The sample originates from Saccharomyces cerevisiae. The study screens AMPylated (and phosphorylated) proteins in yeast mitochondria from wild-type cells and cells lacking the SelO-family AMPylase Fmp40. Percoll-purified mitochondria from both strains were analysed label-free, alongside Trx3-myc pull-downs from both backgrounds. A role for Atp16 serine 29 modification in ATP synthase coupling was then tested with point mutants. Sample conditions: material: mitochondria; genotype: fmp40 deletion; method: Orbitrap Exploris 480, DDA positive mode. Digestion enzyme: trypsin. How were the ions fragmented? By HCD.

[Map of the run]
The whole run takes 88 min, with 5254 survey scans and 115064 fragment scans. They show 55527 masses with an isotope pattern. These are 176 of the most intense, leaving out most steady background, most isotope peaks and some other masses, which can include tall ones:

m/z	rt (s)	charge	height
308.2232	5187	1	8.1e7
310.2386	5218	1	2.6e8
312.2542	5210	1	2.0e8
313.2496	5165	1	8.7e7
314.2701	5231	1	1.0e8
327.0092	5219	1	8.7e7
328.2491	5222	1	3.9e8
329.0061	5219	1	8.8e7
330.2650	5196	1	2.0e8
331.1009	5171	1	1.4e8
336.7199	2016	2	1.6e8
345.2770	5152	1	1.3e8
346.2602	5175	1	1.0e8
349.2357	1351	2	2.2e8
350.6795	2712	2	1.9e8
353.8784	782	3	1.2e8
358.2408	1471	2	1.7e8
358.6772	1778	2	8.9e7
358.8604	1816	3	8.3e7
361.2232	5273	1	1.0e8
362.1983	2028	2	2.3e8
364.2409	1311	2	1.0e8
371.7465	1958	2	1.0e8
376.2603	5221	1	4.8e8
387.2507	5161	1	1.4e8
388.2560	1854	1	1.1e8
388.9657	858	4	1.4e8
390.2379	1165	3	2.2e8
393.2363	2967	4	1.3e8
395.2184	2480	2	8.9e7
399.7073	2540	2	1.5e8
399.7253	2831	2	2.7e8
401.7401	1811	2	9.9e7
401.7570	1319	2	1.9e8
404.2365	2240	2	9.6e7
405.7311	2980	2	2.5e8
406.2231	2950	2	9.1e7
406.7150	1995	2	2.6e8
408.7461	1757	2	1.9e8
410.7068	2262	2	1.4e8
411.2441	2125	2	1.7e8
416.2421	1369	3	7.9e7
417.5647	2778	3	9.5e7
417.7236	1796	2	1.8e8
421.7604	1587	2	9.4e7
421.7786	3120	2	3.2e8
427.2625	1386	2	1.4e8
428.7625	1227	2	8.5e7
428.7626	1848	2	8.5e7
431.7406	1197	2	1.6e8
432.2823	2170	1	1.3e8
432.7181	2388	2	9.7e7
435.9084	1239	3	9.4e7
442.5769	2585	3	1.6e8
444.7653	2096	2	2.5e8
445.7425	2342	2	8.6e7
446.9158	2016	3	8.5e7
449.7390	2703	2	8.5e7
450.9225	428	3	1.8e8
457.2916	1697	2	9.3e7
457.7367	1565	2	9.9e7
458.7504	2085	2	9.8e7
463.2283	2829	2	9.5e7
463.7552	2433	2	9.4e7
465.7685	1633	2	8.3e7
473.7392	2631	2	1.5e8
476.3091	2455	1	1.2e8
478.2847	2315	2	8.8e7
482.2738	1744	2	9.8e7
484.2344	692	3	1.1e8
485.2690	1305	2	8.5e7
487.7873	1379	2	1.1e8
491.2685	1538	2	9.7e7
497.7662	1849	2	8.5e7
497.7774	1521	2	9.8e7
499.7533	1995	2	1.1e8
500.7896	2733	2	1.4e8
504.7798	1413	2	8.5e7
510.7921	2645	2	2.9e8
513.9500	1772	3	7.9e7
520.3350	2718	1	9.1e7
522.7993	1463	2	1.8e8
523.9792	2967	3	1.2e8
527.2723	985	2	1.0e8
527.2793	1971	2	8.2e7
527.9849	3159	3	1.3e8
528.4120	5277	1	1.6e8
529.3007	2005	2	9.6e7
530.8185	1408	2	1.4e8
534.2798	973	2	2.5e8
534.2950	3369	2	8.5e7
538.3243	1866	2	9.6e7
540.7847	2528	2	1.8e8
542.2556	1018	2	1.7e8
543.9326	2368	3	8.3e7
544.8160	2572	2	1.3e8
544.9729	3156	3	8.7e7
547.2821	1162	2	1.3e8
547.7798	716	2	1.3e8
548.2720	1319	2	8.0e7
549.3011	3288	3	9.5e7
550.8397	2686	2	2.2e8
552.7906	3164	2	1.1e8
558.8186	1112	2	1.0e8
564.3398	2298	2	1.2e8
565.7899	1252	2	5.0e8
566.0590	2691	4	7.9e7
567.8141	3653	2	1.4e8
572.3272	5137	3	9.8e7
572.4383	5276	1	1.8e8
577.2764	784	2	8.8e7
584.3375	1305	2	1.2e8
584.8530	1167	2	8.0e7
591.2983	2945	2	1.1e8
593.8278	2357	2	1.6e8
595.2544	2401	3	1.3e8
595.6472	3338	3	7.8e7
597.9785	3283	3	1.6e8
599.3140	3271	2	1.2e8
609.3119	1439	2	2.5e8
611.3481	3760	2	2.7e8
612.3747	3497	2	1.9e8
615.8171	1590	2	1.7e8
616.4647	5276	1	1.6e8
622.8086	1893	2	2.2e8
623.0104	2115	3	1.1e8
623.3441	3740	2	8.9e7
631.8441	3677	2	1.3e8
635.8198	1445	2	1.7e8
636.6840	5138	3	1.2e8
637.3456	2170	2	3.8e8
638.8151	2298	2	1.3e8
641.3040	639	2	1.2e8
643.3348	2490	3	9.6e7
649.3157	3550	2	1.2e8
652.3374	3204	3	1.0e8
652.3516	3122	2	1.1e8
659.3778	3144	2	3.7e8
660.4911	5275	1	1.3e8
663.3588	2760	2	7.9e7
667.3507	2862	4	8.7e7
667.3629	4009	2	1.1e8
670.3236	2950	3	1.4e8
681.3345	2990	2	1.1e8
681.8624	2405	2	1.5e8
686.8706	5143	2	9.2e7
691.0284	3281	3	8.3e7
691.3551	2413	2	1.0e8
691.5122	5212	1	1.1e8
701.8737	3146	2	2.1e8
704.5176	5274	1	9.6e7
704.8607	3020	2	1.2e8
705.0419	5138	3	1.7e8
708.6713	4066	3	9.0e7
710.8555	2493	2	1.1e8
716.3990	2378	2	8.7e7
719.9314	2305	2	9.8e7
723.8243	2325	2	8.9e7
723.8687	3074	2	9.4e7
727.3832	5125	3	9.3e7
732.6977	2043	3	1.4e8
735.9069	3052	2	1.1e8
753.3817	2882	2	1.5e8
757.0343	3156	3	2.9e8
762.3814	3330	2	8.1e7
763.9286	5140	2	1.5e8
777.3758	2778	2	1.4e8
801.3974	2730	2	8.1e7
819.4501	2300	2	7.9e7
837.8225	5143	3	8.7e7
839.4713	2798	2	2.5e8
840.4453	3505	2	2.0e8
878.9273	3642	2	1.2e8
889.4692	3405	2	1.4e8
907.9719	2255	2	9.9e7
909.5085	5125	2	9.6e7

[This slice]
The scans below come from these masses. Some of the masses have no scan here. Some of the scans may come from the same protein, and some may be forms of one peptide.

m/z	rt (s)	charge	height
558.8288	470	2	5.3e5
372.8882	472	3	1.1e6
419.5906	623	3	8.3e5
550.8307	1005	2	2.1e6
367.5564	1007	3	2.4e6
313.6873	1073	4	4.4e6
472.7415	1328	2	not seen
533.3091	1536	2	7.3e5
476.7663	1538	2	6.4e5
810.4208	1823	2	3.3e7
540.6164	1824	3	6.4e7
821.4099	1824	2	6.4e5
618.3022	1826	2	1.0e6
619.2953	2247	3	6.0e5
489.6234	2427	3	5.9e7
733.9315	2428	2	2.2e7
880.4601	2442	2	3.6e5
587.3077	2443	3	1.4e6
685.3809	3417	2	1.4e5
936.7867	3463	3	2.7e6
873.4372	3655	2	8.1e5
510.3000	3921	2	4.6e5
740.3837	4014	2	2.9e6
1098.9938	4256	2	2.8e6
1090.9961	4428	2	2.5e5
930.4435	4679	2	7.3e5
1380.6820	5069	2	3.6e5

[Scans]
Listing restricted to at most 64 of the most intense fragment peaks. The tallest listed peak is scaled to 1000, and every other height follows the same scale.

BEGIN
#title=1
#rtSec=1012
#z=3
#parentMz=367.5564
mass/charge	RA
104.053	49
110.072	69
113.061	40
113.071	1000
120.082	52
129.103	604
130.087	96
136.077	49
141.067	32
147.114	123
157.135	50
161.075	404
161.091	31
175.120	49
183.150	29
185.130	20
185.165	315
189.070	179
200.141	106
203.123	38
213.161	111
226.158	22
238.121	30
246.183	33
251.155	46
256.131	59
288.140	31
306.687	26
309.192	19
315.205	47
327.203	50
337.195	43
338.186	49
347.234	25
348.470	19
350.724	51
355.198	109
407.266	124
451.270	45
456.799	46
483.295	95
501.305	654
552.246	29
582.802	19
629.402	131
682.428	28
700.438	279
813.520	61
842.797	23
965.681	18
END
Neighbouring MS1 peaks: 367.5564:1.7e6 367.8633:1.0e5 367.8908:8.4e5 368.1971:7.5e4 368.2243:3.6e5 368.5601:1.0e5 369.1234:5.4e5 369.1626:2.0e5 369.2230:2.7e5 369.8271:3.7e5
Ion assignments: 104.053 [immonium M], 129.103 [y1-H2O], 130.087 [y1-NH3], 147.114 [y1], 157.135 [int(LA-CO)], 161.075 [a2], 185.130 [int(LA)], 185.165 [int(VL-CO)], 189.070 [b2], 200.141 [int(AK)], 213.161 [int(VL)], 226.158 [int(KP)], 238.121 [int(PGT-H2O)], 246.183 [y2], 251.155 [y5²⁺], 256.131 [int(PGT)], 288.140 [b3], 306.687 [y6-NH3²⁺], 315.205 [y6²⁺], 347.234 [y3], 350.724 [y7²⁺], 355.198 [int(PGTV)], 407.266 [y8²⁺], 456.799 [y9²⁺], 483.295 [y5-H2O], 501.305 [y5], 629.402 [y6], 682.428 [y7-H2O], 700.438 [y7], 813.520 [y8]
Rank 1: GMVLAKPGTVK
Confidence in the match: very strong
Protein: Elongation factor Tu, mitochondrial (TUF1, P02992)

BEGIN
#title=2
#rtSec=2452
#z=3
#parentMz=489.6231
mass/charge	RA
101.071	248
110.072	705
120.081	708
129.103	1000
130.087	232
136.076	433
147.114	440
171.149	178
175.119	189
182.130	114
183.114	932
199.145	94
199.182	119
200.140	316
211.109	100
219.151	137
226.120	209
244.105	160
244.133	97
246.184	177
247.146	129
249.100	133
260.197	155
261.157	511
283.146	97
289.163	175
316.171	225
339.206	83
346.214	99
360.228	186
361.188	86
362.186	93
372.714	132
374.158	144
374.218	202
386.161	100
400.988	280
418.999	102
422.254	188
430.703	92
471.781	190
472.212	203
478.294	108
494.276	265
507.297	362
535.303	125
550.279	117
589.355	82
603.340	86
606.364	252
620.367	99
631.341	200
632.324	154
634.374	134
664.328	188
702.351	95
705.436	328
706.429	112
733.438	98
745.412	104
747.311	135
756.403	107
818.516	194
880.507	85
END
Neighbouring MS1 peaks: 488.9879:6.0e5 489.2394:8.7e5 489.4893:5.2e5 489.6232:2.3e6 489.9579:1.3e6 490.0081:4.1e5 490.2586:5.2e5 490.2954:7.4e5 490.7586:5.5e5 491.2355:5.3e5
Ion assignments: 101.071 [a1], 110.072 [immonium H], 120.081 [immonium F], 129.103 [y1-H2O], 130.087 [y1-NH3], 147.114 [y1], 171.149 [int(VV-CO)], 199.145 [int(VV)], 200.140 [a2], 211.109 [b2-NH3], 219.151 [int(VF-CO)], 244.133 [y2-NH3], 247.146 [int(VF)], 261.157 [y2], 316.171 [b6-H2O²⁺], 346.214 [int(VVF)], 360.228 [y3], 361.188 [int(FVN)], 372.714 [b7-H2O²⁺], 422.254 [b8-H2O²⁺], 471.781 [b9-H2O²⁺], 478.294 [y8²⁺], 494.276 [b5-H2O], 507.297 [y4], 606.364 [y5], 620.367 [y11²⁺], 631.341 [b6-H2O], 632.324 [b6-NH3], 705.436 [y6], 745.412 [b7-NH3], 818.516 [y7]
Rank 1: QVGVQHIVVFVNK
Confidence in the match: very strong
Protein: Elongation factor Tu, mitochondrial (TUF1, P02992)

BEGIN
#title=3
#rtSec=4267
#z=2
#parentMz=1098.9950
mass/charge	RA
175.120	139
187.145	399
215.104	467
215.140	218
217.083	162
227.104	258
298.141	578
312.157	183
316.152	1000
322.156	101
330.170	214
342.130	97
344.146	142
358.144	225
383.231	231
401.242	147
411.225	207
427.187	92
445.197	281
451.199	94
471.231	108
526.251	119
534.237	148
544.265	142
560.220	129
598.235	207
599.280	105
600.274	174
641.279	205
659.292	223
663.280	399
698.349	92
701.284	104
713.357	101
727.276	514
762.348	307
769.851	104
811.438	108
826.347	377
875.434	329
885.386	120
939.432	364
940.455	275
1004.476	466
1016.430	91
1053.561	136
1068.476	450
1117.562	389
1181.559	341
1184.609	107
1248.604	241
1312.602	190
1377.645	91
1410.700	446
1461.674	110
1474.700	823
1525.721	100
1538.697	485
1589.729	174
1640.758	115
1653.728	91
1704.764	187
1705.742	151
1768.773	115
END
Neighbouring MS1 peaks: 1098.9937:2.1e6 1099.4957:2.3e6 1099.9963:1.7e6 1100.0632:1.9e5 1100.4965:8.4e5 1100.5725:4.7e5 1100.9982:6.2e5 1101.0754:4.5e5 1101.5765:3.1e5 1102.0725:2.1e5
Ion assignments: 175.120 [y1], 187.145 [int(TI-CO)], 215.104 [b2], 215.140 [int(TI)], 217.083 [int(DT)], 227.104 [int(PE)], 298.141 [b3-H2O], 312.157 [int(DTI-H2O)], 316.152 [b3], 322.156 [y2], 330.170 [int(DTI)], 342.130 [int(DPE)], 344.146 [int(IDD)], 358.144 [int(PEM)], 411.225 [b4-H2O], 445.197 [int(DTID)], 451.199 [y3], 471.231 [int(PEML)], 526.251 [b5-H2O], 534.237 [y4-CH4SO], 544.265 [b5], 598.235 [y4], 600.274 [int(PEMLE)], 641.279 [b6-H2O], 659.292 [b6], 663.280 [y5-CH4SO], 713.357 [int(PEMLEL)], 727.276 [y5], 762.348 [y6-CH4SO], 769.851 [y12²⁺], 826.347 [y6], 875.434 [y7-CH4SO], 885.386 [b8], 939.432 [y7], 1004.476 [y8-CH4SO], 1016.430 [b9], 1068.476 [y8], 1117.562 [y9-CH4SO], 1181.559 [y9], 1248.604 [y10-CH4SO], 1312.602 [y10], 1377.645 [y11-CH4SO], 1474.700 [y12-CH4SO], 1538.697 [y12], 1589.729 [y13-CH4SO], 1653.728 [y13], 1704.764 [y14-CH4SO]
Rank 1: VDTIDDPEMLELVEM[Oxidation]EM[Oxidation]R
Confidence in the match: very strong
Protein: Elongation factor Tu, mitochondrial (TUF1, P02992)

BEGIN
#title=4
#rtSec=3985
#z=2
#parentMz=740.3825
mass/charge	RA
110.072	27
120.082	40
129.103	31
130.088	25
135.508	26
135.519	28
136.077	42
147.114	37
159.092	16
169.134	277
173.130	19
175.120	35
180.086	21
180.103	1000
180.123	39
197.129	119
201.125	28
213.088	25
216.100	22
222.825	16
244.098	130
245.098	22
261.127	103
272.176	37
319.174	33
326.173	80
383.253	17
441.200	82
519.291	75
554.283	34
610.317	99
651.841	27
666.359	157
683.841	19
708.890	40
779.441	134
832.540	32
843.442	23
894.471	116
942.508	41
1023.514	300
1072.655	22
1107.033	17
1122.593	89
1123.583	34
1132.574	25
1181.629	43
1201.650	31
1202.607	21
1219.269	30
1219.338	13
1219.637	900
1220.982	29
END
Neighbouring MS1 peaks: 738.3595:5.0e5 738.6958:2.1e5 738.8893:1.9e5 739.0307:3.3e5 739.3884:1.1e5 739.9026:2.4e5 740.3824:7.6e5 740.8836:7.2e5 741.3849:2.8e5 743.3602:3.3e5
Ion assignments: 120.082 [immonium F], 173.130 [int(SI-CO)], 175.120 [y1], 197.129 [b2-CH4SO], 201.125 [int(SI)], 245.098 [int(M[Oxidation]P)], 261.127 [b2], 319.174 [y3], 326.173 [int(PVE)], 441.200 [int(PVED)], 519.291 [y5], 554.283 [int(PVEDI)], 610.317 [y11²⁺], 651.841 [y12-CH4SO²⁺], 666.359 [y6], 683.841 [y12²⁺], 779.441 [y7], 894.471 [y8], 1023.514 [y9], 1122.593 [y10], 1202.607 [y11-NH3], 1219.637 [y11]
Rank 1: LM[Oxidation]PVEDIFSISGR
Confidence in the match: very strong
Protein: Elongation factor Tu, mitochondrial (TUF1, P02992)

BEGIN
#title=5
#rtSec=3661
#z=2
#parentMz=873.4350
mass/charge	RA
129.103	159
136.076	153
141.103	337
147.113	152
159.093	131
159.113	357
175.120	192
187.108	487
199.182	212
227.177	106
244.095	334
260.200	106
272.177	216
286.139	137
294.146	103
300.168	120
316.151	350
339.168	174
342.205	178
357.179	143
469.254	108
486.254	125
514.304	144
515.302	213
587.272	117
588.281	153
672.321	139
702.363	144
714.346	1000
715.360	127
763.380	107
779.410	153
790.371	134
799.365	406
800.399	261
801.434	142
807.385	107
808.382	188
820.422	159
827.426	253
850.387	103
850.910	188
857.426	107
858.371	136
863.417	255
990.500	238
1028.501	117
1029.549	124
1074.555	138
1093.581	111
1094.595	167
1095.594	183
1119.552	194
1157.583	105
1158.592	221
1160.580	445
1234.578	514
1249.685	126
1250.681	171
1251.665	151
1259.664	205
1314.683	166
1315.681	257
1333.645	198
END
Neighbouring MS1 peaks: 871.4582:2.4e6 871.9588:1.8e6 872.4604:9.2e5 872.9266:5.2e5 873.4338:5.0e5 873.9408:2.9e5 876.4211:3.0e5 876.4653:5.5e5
Ion assignments: 136.076 [immonium Y], 199.182 [a2], 227.177 [b2], 342.205 [b3], 714.346 [y6], 808.382 [y14-NH3²⁺], 827.426 [y7], 990.500 [y8], 1119.552 [y9], 1234.578 [y10], 1333.645 [y11]
Rank 1: LLDAVDEYIPTPERD
Confidence in the match: very strong
Protein: Elongation factor Tu, mitochondrial (TUF1, P02992)

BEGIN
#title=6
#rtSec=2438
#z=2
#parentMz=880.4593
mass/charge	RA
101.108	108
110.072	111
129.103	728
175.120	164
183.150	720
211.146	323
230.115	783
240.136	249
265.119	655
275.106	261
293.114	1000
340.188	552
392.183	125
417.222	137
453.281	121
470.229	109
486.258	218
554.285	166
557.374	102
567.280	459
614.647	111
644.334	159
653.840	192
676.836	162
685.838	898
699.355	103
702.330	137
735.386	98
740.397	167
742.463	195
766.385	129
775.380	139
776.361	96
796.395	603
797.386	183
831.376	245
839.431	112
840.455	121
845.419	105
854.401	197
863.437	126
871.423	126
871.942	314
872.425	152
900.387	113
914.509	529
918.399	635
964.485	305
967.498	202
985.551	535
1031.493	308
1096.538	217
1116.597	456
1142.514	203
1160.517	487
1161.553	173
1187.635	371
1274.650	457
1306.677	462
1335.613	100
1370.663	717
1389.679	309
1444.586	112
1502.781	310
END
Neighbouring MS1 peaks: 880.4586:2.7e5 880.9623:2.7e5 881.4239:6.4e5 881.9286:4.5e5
Ion assignments: 101.108 [a1], 175.120 [y1], 240.136 [b2-H2O], 486.258 [b4], 557.374 [y5], 644.334 [b6], 742.463 [y7], 775.380 [b7], 840.455 [y8-NH3], 871.942 [p-NH3²⁺], 914.509 [y9], 985.551 [y10], 1116.597 [y11], 1187.635 [y12], 1274.650 [y13], 1389.679 [y14], 1502.781 [y15]
Rank 1: KELDSAMAGDNAGVLLR
Confidence in the match: very strong
Protein: Elongation factor Tu, mitochondrial (TUF1, P02992)

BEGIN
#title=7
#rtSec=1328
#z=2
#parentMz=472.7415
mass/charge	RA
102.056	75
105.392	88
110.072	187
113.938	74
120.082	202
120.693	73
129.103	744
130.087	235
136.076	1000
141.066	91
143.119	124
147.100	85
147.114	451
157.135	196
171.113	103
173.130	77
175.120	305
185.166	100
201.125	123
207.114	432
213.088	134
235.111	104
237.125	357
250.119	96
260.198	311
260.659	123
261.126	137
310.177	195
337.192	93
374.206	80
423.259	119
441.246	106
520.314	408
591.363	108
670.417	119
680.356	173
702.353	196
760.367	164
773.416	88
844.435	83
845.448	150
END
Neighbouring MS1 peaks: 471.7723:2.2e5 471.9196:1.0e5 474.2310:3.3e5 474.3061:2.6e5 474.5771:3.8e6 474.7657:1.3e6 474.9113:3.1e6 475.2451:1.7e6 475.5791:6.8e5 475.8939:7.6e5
Ion assignments: 102.056 [immonium E], 129.103 [y1-H2O], 130.087 [y1-NH3], 136.076 [immonium Y], 147.114 [y1], 237.125 [a2], 310.177 [y2], 423.259 [y3], 680.356 [y5]
Rank 1: TYEQLYK
Confidence in the match: moderate
Protein: Dolichyl-diphosphooligosaccharide--protein glycosyltransferase subunit OST5 (OST5, Q92316), if the peptide is right

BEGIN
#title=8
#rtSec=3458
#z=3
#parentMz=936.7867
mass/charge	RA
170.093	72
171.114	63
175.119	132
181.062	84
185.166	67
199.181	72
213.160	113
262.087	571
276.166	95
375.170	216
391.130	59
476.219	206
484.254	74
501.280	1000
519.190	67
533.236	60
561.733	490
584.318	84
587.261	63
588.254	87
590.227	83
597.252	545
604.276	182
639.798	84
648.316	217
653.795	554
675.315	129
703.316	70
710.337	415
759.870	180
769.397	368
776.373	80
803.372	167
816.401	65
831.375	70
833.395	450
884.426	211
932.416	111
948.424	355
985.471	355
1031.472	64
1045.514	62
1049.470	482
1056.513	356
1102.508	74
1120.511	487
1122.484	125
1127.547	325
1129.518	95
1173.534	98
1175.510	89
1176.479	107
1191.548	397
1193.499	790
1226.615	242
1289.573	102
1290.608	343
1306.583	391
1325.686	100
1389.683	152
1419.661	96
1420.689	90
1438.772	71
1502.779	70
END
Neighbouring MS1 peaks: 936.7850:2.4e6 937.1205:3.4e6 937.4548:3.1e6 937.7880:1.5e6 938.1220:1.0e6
Ion assignments: 171.114 [int(VA)], 175.119 [y1], 185.166 [int(IV-CO)], 213.160 [int(IV)], 276.166 [y2], 484.254 [y4-NH3], 501.280 [y4], 584.318 [y5-CH4SO], 648.316 [y5], 769.397 [y7-CH4SO], 776.373 [y6], 833.395 [y7], 884.426 [y8-CH4SO], 948.424 [y8], 985.471 [y9-CH4SO], 1031.472 [y9-H2O], 1049.470 [y9], 1056.513 [y10-CH4SO], 1102.508 [y10-H2O], 1120.511 [y10], 1127.547 [y11-CH4SO], 1173.534 [y11-H2O], 1176.479 [b12-NH3], 1191.548 [y11], 1193.499 [b12], 1226.615 [y12-CH4SO], 1290.608 [y12], 1306.583 [b13], 1325.686 [y13-CH4SO], 1389.683 [y13], 1419.661 [b14], 1438.772 [y14-CH4SO], 1502.779 [y14]
Rank 1: NMITGAAQM[Dioxidation]DGAIIVVAATDGQM[Oxidation]PQTR
Confidence in the match: weak
Close rivals: NM[Dioxidation]ITGAAQMDGAIIVVAATDGQM[Oxidation]PQTR (very weak)
Protein: Elongation factor Tu, mitochondrial (TUF1, P02992)

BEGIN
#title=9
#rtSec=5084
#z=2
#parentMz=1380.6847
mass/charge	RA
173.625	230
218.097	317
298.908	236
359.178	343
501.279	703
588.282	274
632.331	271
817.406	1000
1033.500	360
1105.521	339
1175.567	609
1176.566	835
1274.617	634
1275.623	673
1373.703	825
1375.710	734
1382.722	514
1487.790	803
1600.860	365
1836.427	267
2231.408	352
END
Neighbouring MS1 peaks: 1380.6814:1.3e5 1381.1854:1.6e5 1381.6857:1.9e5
Ion assignments: 218.097 [a2], 359.178 [b3], 501.279 [y4], 588.282 [b6], 632.331 [y5], 817.406 [y7], 1033.500 [y9], 1175.567 [y11], 1176.566 [y11+i], 1274.617 [y12], 1275.623 [y12+i], 1373.703 [y13]
Rank 1: NMITGAAQMDGAIIVVAATDGQMPQTR
Confidence in the match: strong
Protein: Elongation factor Tu, mitochondrial (TUF1, P02992)

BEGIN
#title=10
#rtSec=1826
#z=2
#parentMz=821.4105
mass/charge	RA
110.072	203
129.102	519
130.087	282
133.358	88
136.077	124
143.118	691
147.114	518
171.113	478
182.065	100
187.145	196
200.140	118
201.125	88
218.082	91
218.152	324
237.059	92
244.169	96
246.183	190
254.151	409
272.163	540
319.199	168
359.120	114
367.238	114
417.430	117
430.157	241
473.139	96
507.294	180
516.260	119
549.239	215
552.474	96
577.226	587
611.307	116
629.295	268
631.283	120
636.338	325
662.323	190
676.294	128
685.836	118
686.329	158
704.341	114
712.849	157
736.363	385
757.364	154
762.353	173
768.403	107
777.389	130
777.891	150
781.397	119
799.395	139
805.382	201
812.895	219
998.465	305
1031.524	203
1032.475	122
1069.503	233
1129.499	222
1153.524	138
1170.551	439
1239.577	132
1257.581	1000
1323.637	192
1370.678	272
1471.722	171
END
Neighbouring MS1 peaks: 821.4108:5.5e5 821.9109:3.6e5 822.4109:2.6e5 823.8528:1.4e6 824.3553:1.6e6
Ion assignments: 110.072 [immonium H], 129.102 [y1-H2O], 130.087 [y1-NH3], 136.077 [immonium Y], 143.118 [a2], 147.114 [y1], 171.113 [b2], 200.140 [y2-H2O], 201.125 [y2-NH3], 218.152 [y2], 244.169 [a3], 254.151 [b3-H2O], 272.163 [b3], 319.199 [y3], 367.238 [b4-H2O], 516.260 [b10²⁺], 611.307 [y5], 629.295 [y11²⁺], 662.323 [b12²⁺], 685.836 [y12²⁺], 712.849 [b13²⁺], 736.363 [y13²⁺], 812.895 [p-NH3²⁺], 998.465 [y8], 1031.524 [b10], 1069.503 [y9], 1153.524 [y10-NH3], 1170.551 [y10], 1239.577 [y11-H2O], 1257.581 [y11], 1323.637 [b12], 1370.678 [y12], 1471.722 [y13]
Rank 1: GITISTAHVEYETAK, carrying a sodium ion in place of a proton (+21.982 Da) at an undetermined site
Confidence in the match: strong
Protein: Elongation factor Tu, mitochondrial (TUF1, P02992)

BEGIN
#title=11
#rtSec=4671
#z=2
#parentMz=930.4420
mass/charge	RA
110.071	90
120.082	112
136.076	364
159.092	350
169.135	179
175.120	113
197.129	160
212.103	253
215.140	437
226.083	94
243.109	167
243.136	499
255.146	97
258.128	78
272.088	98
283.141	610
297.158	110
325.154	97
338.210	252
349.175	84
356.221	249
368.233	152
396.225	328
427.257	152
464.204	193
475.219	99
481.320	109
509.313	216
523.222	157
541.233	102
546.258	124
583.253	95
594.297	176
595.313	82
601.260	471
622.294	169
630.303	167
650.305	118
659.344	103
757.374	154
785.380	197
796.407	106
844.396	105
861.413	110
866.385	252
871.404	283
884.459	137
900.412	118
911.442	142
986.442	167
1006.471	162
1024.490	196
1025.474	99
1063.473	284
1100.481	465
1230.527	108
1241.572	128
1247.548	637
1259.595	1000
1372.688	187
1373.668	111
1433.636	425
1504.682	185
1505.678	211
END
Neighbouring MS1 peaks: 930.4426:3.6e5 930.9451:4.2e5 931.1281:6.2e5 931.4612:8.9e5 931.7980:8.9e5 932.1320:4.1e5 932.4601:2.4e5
Ion assignments: 120.082 [immonium F], 136.076 [immonium Y], 159.092 [immonium W], 175.120 [y1], 215.140 [a2], 243.136 [b2], 338.210 [b3-H2O], 356.221 [b3], 427.257 [b4], 594.297 [y5], 757.374 [y6], 871.404 [y7], 986.442 [y8], 1100.481 [y9], 1230.527 [y10-NH3], 1247.548 [y10], 1433.636 [y11], 1504.682 [y12], 1505.678 [y12+i]
Rank 1: EILAWFNDNYSGQFR
Confidence in the match: very strong
Protein: Ubiquinone biosynthesis O-methyltransferase, mitochondrial (COQ3, P27680)

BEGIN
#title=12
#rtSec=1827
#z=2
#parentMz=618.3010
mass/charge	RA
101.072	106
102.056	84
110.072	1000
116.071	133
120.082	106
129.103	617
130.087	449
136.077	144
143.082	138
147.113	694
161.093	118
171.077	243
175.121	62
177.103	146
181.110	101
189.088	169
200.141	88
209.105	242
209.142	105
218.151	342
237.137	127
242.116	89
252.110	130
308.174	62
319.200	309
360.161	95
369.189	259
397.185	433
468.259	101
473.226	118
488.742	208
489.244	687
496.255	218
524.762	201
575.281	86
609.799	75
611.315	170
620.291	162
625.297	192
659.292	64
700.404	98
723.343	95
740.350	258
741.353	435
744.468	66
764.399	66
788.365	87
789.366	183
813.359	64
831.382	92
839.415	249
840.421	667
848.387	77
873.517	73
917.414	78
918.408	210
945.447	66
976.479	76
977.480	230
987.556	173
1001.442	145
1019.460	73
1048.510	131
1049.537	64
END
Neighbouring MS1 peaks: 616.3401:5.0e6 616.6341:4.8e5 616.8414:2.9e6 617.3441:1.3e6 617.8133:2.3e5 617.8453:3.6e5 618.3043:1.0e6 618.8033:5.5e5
Relative to scan 10, the neutral mass is about 406.22 Da lighter. The two peak together, so the shorter may have broken off the longer in the ion source. Shared peaks include scan 10's y1, y2 and y3. Moved by the same mass: scan 10's b10 to 625.297 (b6 here).
Ion assignments: 102.056 [immonium E], 110.072 [immonium H], 129.103 [y1-H2O], 130.087 [y1-NH3], 136.077 [immonium Y], 147.113 [y1], 161.093 [a2], 171.077 [b2-H2O], 181.110 [int(AH-CO)], 189.088 [b2], 200.141 [y2-H2O], 209.105 [int(AH)], 209.142 [int(HV-CO)], 218.151 [y2], 237.137 [int(HV)], 242.116 [b3-H2O], 308.174 [int(AHV)], 319.200 [y3], 369.189 [a4], 397.185 [b4], 468.259 [a5], 488.742 [y8²⁺], 496.255 [b5], 625.297 [b6], 740.350 [y6], 788.365 [b7], 839.415 [y7], 976.479 [y8]
Rank 1: STAHVEYETAK
Confidence in the match: very strong
Protein: Elongation factor Tu, mitochondrial (TUF1, P02992)

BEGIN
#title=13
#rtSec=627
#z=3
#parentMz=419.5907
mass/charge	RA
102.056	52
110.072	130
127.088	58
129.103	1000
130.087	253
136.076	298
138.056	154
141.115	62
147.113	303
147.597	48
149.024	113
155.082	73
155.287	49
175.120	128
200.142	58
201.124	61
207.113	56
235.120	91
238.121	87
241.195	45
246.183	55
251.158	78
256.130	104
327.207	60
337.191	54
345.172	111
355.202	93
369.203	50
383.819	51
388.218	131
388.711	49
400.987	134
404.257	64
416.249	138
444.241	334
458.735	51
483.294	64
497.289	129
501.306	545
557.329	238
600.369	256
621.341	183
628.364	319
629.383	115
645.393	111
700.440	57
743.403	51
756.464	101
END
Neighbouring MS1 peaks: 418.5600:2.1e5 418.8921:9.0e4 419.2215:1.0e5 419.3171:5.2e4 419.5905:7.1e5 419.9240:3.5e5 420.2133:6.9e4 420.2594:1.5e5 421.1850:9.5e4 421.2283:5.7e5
Against scan 1, the neutral mass is about 156.10 Da heavier. The peaks in common include that scan's y1, y2, y5, y5²⁺ and y7. Shifted by that mass: that scan's b2 to 345.172 (b3 here), b3 to 444.241 (b4 here).
Ion assignments: 129.103 [y1-H2O], 130.087 [y1-NH3], 147.113 [y1], 238.121 [int(PGT-H2O)], 246.183 [y2], 251.158 [y5²⁺], 256.130 [int(PGT)], 345.172 [b3], 355.202 [int(PGTV)], 404.257 [y4], 416.249 [a4], 444.241 [b4], 483.294 [y5-H2O], 497.289 [b10-H2O²⁺], 501.306 [y5], 557.329 [b5], 600.369 [a6], 628.364 [b6], 700.440 [y7], 756.464 [b7]
Rank 1: RGMVLAKPGTVK
Confidence in the match: very strong
Protein: Elongation factor Tu, mitochondrial (TUF1, P02992)

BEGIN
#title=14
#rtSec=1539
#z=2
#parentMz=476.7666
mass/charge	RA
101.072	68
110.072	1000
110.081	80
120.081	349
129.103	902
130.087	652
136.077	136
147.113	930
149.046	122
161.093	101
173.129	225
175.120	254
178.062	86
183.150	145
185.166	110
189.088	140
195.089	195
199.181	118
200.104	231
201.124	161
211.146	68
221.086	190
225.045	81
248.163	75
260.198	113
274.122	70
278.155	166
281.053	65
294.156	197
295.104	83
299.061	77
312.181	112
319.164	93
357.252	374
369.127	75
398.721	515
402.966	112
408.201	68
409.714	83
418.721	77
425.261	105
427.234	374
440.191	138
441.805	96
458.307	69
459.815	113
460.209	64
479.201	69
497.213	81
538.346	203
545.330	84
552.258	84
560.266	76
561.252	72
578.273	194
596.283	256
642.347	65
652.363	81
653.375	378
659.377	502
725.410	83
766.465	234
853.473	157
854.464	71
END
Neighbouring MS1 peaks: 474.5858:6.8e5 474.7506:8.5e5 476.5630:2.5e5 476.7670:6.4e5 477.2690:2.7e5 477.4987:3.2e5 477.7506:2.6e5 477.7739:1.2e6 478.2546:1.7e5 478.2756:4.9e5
Ion assignments: 110.072 [immonium H], 129.103 [a2], 130.087 [y1-NH3], 147.113 [y1], 161.093 [int(ST-CO)], 183.150 [int(PL-CO)], 189.088 [int(ST)], 195.089 [int(GH)], 211.146 [int(PL)], 260.198 [y2], 294.156 [b3], 357.252 [y3], 398.721 [y7²⁺], 408.201 [b4], 418.721 [y8-NH3²⁺], 427.234 [y8²⁺], 440.191 [int(HNST)], 545.330 [y5], 578.273 [b6-H2O], 596.283 [b6], 642.347 [y6-NH3], 659.377 [y6]
Rank 1: VGHNSTPLK
Confidence in the match: very strong
Protein: Elongation factor Tu, mitochondrial (TUF1, P02992)

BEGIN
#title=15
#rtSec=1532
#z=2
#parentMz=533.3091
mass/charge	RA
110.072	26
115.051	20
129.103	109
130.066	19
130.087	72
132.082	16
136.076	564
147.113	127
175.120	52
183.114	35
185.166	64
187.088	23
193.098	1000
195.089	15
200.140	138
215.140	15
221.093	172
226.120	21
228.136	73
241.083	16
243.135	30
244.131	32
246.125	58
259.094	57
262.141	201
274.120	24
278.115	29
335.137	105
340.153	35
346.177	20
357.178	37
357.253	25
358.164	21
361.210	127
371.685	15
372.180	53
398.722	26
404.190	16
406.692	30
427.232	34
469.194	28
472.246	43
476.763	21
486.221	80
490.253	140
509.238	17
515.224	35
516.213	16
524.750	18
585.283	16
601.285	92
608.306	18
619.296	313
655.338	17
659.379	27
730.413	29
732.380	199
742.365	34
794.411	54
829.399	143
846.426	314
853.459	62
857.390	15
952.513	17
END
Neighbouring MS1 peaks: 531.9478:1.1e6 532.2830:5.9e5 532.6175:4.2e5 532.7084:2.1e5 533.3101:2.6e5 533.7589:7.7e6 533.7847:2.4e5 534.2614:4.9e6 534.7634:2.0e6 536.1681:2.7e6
Compared with scan 14, this peptide measures about 113.08 Da heavier. The two peak together, so the shorter may have broken off the longer in the ion source. Recurring here: that scan's y1, y3, y6, y7²⁺ and y8²⁺.
Ion assignments: 110.072 [immonium H], 129.103 [y1-H2O], 130.087 [y1-NH3], 147.113 [y1], 185.166 [a2], 346.177 [b7-H2O²⁺], 357.253 [y3], 398.722 [y7²⁺], 427.232 [y8²⁺], 476.763 [y9²⁺], 659.379 [y6], 853.459 [y8], 952.513 [y9]
Rank 1: IVGHNSTPLK
Confidence in the match: strong
Protein: Elongation factor Tu, mitochondrial (TUF1, P02992)

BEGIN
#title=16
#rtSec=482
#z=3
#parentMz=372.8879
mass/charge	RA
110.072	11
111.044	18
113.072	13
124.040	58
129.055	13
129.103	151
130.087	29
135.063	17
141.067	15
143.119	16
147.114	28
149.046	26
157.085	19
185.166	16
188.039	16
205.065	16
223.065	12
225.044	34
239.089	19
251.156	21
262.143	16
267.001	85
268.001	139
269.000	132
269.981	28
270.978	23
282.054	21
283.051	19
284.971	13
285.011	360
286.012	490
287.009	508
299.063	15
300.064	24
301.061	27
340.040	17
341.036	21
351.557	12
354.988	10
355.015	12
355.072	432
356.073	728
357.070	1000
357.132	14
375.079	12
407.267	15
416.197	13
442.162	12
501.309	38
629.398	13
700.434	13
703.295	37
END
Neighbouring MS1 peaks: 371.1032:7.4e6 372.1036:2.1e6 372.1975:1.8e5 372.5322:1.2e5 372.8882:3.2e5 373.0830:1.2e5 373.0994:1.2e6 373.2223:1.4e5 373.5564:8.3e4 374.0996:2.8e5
Compared with scan 1, the neutral mass is about 15.99 Da heavier. Shared peaks include that scan's y1, y5, y5²⁺, y6, y7 and y8²⁺. Moved by the same mass: that scan's b2 to 205.065.
Ion assignments: 129.103 [y1-H2O], 130.087 [y1-NH3], 141.067 [b2-CH4SO], 147.114 [y1], 205.065 [b2], 251.156 [y5²⁺], 351.557 [p-CH4SO³⁺], 407.267 [y8²⁺], 501.309 [y5], 629.398 [y6], 700.434 [y7]
Rank 1: GM[Oxidation]VLAKPGTVK
Confidence in the match: strong
Protein: Elongation factor Tu, mitochondrial (TUF1, P02992)

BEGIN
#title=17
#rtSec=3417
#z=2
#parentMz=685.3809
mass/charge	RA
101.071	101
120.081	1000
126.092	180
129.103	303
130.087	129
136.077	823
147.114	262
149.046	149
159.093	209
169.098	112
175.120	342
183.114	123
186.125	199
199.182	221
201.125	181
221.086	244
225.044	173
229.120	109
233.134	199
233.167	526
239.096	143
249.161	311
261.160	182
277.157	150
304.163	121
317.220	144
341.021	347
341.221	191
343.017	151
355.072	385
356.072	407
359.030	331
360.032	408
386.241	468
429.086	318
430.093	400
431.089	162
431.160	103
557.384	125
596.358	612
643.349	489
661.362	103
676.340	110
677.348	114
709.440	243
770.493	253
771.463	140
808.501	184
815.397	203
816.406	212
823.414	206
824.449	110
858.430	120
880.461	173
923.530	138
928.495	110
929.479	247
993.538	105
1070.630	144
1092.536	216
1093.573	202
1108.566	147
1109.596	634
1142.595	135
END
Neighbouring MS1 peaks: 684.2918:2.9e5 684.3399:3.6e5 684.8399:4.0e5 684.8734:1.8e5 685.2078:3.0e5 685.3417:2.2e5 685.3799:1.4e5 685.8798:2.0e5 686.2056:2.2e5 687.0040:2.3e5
Ion assignments: 120.081 [immonium F], 175.120 [y1], 233.167 [a2], 261.160 [b2], 596.358 [y6], 709.440 [y7], 808.501 [y8], 923.530 [y9], 1109.596 [y11]
Rank 1: FLGEDVLPAGPVR
Confidence in the match: very strong
Protein: Uncharacterized protein YLR460C (YLR460C, P54007) (or a close relative)

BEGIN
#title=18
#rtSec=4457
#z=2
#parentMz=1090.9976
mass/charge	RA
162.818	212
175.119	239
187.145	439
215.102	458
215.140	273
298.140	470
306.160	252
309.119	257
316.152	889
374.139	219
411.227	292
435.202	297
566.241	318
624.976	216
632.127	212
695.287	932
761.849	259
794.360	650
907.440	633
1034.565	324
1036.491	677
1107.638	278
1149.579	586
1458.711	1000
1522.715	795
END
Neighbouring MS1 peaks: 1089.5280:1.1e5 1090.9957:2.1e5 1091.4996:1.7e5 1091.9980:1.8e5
Compared with scan 3, the neutral mass is about 15.99 Da lighter. Recurring here: scan 3's b2, b3 and y1. Moved by the same mass, divided by the ion's charge: that scan's y2 to 306.160, y3 to 435.202, y12 to 1522.715, y12²⁺ to 761.849.
Ion assignments: 175.119 [y1], 187.145 [int(TI-CO)], 215.102 [b2], 215.140 [int(TI)], 298.140 [b3-H2O], 306.160 [y2], 316.152 [b3], 374.139 [int(PEM[Oxidation])], 411.227 [b4-H2O], 435.202 [y3], 566.241 [y4], 695.287 [y5], 761.849 [y12²⁺], 794.360 [y6], 907.440 [y7], 1036.491 [y8], 1149.579 [y9], 1522.715 [y12]
Rank 1: VDTIDDPEM[Oxidation]LELVEMEMR
Confidence in the match: very strong
Protein: Elongation factor Tu, mitochondrial (TUF1, P02992)

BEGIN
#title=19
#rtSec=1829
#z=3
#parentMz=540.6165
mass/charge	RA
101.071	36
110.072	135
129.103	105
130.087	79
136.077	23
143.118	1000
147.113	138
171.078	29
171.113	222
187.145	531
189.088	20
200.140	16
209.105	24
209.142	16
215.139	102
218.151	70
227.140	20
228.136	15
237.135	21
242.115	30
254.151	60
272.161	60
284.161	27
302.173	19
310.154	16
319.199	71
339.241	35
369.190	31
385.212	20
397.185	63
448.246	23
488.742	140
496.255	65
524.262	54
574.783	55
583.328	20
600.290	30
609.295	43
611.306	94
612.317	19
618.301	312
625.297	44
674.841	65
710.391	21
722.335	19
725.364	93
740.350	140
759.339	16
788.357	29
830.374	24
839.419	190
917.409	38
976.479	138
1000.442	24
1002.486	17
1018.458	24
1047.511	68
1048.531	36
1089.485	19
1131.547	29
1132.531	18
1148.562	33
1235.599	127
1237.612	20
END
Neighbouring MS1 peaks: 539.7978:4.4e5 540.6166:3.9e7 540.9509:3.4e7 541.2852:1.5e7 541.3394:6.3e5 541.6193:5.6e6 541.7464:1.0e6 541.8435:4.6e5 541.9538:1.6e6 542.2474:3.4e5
Relative to scan 10, the neutral mass is about 21.98 Da lighter. Recurring here: that scan's b2, b3, y1, y2, y3 and y5. Shifted by that mass, divided by the ion's charge: scan 10's y8 to 976.479, y9 to 1047.511, y10 to 1148.562, y11 to 1235.599, y11²⁺ to 618.301.
Ion assignments: 110.072 [immonium H], 129.103 [y1-H2O], 130.087 [y1-NH3], 136.077 [immonium Y], 143.118 [a2], 147.113 [y1], 171.078 [int(ST-H2O)], 171.113 [b2], 187.145 [int(IT-CO)], 189.088 [int(ST)], 200.140 [y2-H2O], 209.105 [int(AH)], 209.142 [int(HV-CO)], 215.139 [int(IT)], 218.151 [y2], 237.135 [int(HV)], 254.151 [b3-H2O], 272.161 [b3], 302.173 [y3-NH3], 310.154 [int(TAH)], 319.199 [y3], 397.185 [int(STAH)], 448.246 [y4], 488.742 [y8²⁺], 524.262 [y9²⁺], 574.783 [y10²⁺], 609.295 [y11-H2O²⁺], 611.306 [y5], 618.301 [y11²⁺], 674.841 [y12²⁺], 722.335 [y6-H2O], 725.364 [y13²⁺], 740.350 [y6], 839.419 [y7], 976.479 [y8], 1047.511 [y9], 1131.547 [y10-NH3], 1148.562 [y10], 1235.599 [y11]
Rank 1: GITISTAHVEYETAK
Confidence in the match: very strong
Protein: Elongation factor Tu, mitochondrial (TUF1, P02992)

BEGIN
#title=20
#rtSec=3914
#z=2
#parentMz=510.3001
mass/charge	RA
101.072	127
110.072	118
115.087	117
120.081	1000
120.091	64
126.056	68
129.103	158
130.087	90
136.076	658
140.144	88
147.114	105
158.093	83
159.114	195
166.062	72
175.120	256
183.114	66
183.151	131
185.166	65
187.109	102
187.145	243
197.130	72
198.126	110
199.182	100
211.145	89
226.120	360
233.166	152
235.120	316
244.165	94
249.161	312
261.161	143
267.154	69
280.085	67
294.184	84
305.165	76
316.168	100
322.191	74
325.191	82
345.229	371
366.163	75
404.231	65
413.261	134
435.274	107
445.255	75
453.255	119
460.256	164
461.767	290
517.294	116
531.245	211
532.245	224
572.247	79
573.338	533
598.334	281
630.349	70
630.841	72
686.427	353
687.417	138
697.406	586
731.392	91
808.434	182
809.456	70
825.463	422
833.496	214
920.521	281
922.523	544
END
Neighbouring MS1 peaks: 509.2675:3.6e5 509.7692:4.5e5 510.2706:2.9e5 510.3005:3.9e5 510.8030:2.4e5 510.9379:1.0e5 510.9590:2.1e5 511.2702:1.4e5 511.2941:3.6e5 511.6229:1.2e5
Ion assignments: 120.081 [immonium F], 158.093 [y1-NH3], 159.114 [a2], 175.120 [y1], 187.109 [b2], 316.168 [b3-H2O], 345.229 [y3], 460.256 [y4], 573.338 [y5], 686.427 [y6], 833.496 [y7], 920.521 [y8]
Rank 1: VSFLLDGLR
Confidence in the match: very strong
Protein: CDP-diacylglycerol--glycerol-3-phosphate 3-phosphatidyltransferase (PGS1, P25578)

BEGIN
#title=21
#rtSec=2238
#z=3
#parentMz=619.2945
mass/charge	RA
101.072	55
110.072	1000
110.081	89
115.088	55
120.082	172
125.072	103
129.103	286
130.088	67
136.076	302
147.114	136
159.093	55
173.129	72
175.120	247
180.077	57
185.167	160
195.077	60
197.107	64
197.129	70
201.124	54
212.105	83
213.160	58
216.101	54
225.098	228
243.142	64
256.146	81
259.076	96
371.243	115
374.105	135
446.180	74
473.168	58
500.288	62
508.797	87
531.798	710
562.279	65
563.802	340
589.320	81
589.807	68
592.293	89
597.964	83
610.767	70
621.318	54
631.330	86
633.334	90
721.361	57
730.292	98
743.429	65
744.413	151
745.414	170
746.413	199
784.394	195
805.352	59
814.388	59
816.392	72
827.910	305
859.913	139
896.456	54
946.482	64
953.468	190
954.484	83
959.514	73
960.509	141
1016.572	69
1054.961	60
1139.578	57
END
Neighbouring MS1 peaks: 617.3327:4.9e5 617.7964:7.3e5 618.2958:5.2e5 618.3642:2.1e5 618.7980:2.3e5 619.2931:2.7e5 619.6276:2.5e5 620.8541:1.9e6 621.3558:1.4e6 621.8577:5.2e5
Ion assignments: 101.072 [immonium Q], 110.072 [immonium H], 120.082 [immonium F], 136.076 [immonium Y], 175.120 [y1], 197.107 [a2], 225.098 [b2], 531.798 [y8-CH4SO²⁺], 563.802 [y8²⁺], 589.320 [y9-CH4SO²⁺], 597.964 [p-CH4SO³⁺], 621.318 [y9²⁺], 730.292 [b7], 743.429 [y6-CH4SO], 784.394 [y13-CH4SO²⁺], 816.392 [y13²⁺], 827.910 [y14-CH4SO²⁺], 859.913 [y14²⁺], 946.482 [y7-NH3]
Rank 1: HSGFGEN[Deamidated]YRPQM[Oxidation]FIR
Confidence in the match: weak
Protein: Elongation factor Tu, mitochondrial (TUF1, P02992), if the peptide is right

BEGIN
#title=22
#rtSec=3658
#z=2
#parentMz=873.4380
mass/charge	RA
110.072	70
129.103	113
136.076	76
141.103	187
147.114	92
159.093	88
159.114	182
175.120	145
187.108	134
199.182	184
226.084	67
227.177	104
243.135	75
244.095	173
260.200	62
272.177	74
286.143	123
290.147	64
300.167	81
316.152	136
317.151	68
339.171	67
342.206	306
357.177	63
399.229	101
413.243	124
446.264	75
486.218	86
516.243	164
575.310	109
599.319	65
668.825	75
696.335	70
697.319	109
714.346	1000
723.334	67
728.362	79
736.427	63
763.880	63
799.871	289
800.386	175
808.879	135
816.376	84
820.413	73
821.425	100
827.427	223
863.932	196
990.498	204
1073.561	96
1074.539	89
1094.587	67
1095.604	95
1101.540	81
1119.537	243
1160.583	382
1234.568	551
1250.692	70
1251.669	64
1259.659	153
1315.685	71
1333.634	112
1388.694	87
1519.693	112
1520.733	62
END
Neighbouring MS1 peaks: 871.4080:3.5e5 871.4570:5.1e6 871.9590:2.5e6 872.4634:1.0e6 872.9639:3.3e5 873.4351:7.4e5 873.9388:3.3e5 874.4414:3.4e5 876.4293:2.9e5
The same precursor as scan 5 and at about the same time. The peaks in common include scan 5's b2, b3, y6, y7, y8, y9, y10 and y11.
Ion assignments: 136.076 [immonium Y], 199.182 [a2], 227.177 [b2], 286.143 [int(DAV)], 290.147 [y2], 342.206 [b3], 399.229 [int(LDAV)], 413.243 [b4], 516.243 [y4], 696.335 [y6-H2O], 697.319 [y6-NH3], 714.346 [y6], 827.427 [y7], 990.498 [y8], 1101.540 [y9-H2O], 1119.537 [y9], 1234.568 [y10], 1333.634 [y11], 1519.693 [y13]
Rank 1: LLDAVDEYIPTPERD
Confidence in the match: very strong
Protein: Elongation factor Tu, mitochondrial (TUF1, P02992)

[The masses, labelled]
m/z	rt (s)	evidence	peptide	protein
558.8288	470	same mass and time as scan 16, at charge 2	GM[Oxidation]VLAKPGTVK	TUF1
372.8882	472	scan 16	GM[Oxidation]VLAKPGTVK	TUF1
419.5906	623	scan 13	RGMVLAKPGTVK	TUF1
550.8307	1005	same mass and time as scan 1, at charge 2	GMVLAKPGTVK	TUF1
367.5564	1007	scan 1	GMVLAKPGTVK	TUF1
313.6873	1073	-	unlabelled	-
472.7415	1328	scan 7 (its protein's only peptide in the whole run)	TYEQLYK (uncertain)	OST5, if the peptide is right (rests on one peptide)
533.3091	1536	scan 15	IVGHNSTPLK	TUF1
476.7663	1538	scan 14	VGHNSTPLK	TUF1
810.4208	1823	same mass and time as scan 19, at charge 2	GITISTAHVEYETAK	TUF1
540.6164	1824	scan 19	GITISTAHVEYETAK	TUF1
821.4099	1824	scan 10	GITISTAHVEYETAK, carrying a sodium ion in place of a proton (+21.982 Da) at an undetermined site	TUF1
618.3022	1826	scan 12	STAHVEYETAK	TUF1
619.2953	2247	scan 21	HSGFGEN[Deamidated]YRPQM[Oxidation]FIR (only a guess)	TUF1, if the peptide is right
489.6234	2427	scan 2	QVGVQHIVVFVNK	TUF1
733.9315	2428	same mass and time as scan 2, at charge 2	QVGVQHIVVFVNK	TUF1
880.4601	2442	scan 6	KELDSAMAGDNAGVLLR	TUF1
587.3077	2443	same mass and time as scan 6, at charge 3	KELDSAMAGDNAGVLLR	TUF1
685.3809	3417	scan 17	FLGEDVLPAGPVR	YLR460C (or a close relative)
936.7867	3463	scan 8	NMITGAAQM[Dioxidation]DGAIIVVAATDGQM[Oxidation]PQTR (site uncertain)	TUF1
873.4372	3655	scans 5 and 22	LLDAVDEYIPTPERD	TUF1
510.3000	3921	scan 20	VSFLLDGLR	PGS1
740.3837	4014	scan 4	LM[Oxidation]PVEDIFSISGR	TUF1
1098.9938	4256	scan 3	VDTIDDPEMLELVEM[Oxidation]EM[Oxidation]R	TUF1
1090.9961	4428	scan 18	VDTIDDPEM[Oxidation]LELVEMEMR	TUF1
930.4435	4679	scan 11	EILAWFNDNYSGQFR	COQ3
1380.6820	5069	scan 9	NMITGAAQMDGAIIVVAATDGQMPQTR	TUF1

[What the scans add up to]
- Scans 1, 2, 3, 4, 5, 6, 8, 9, 10, 12, 13, 14, 15, 16, 18, 19 and 22: 12 peptides of Elongation factor Tu, mitochondrial (TUF1, P02992). These scans cover residues 96-110, 127-153, 161-191, 230-244, 250-262, 283-292, 303-319 and 328-339 of its 437 residues. Scan 21 may belong here too.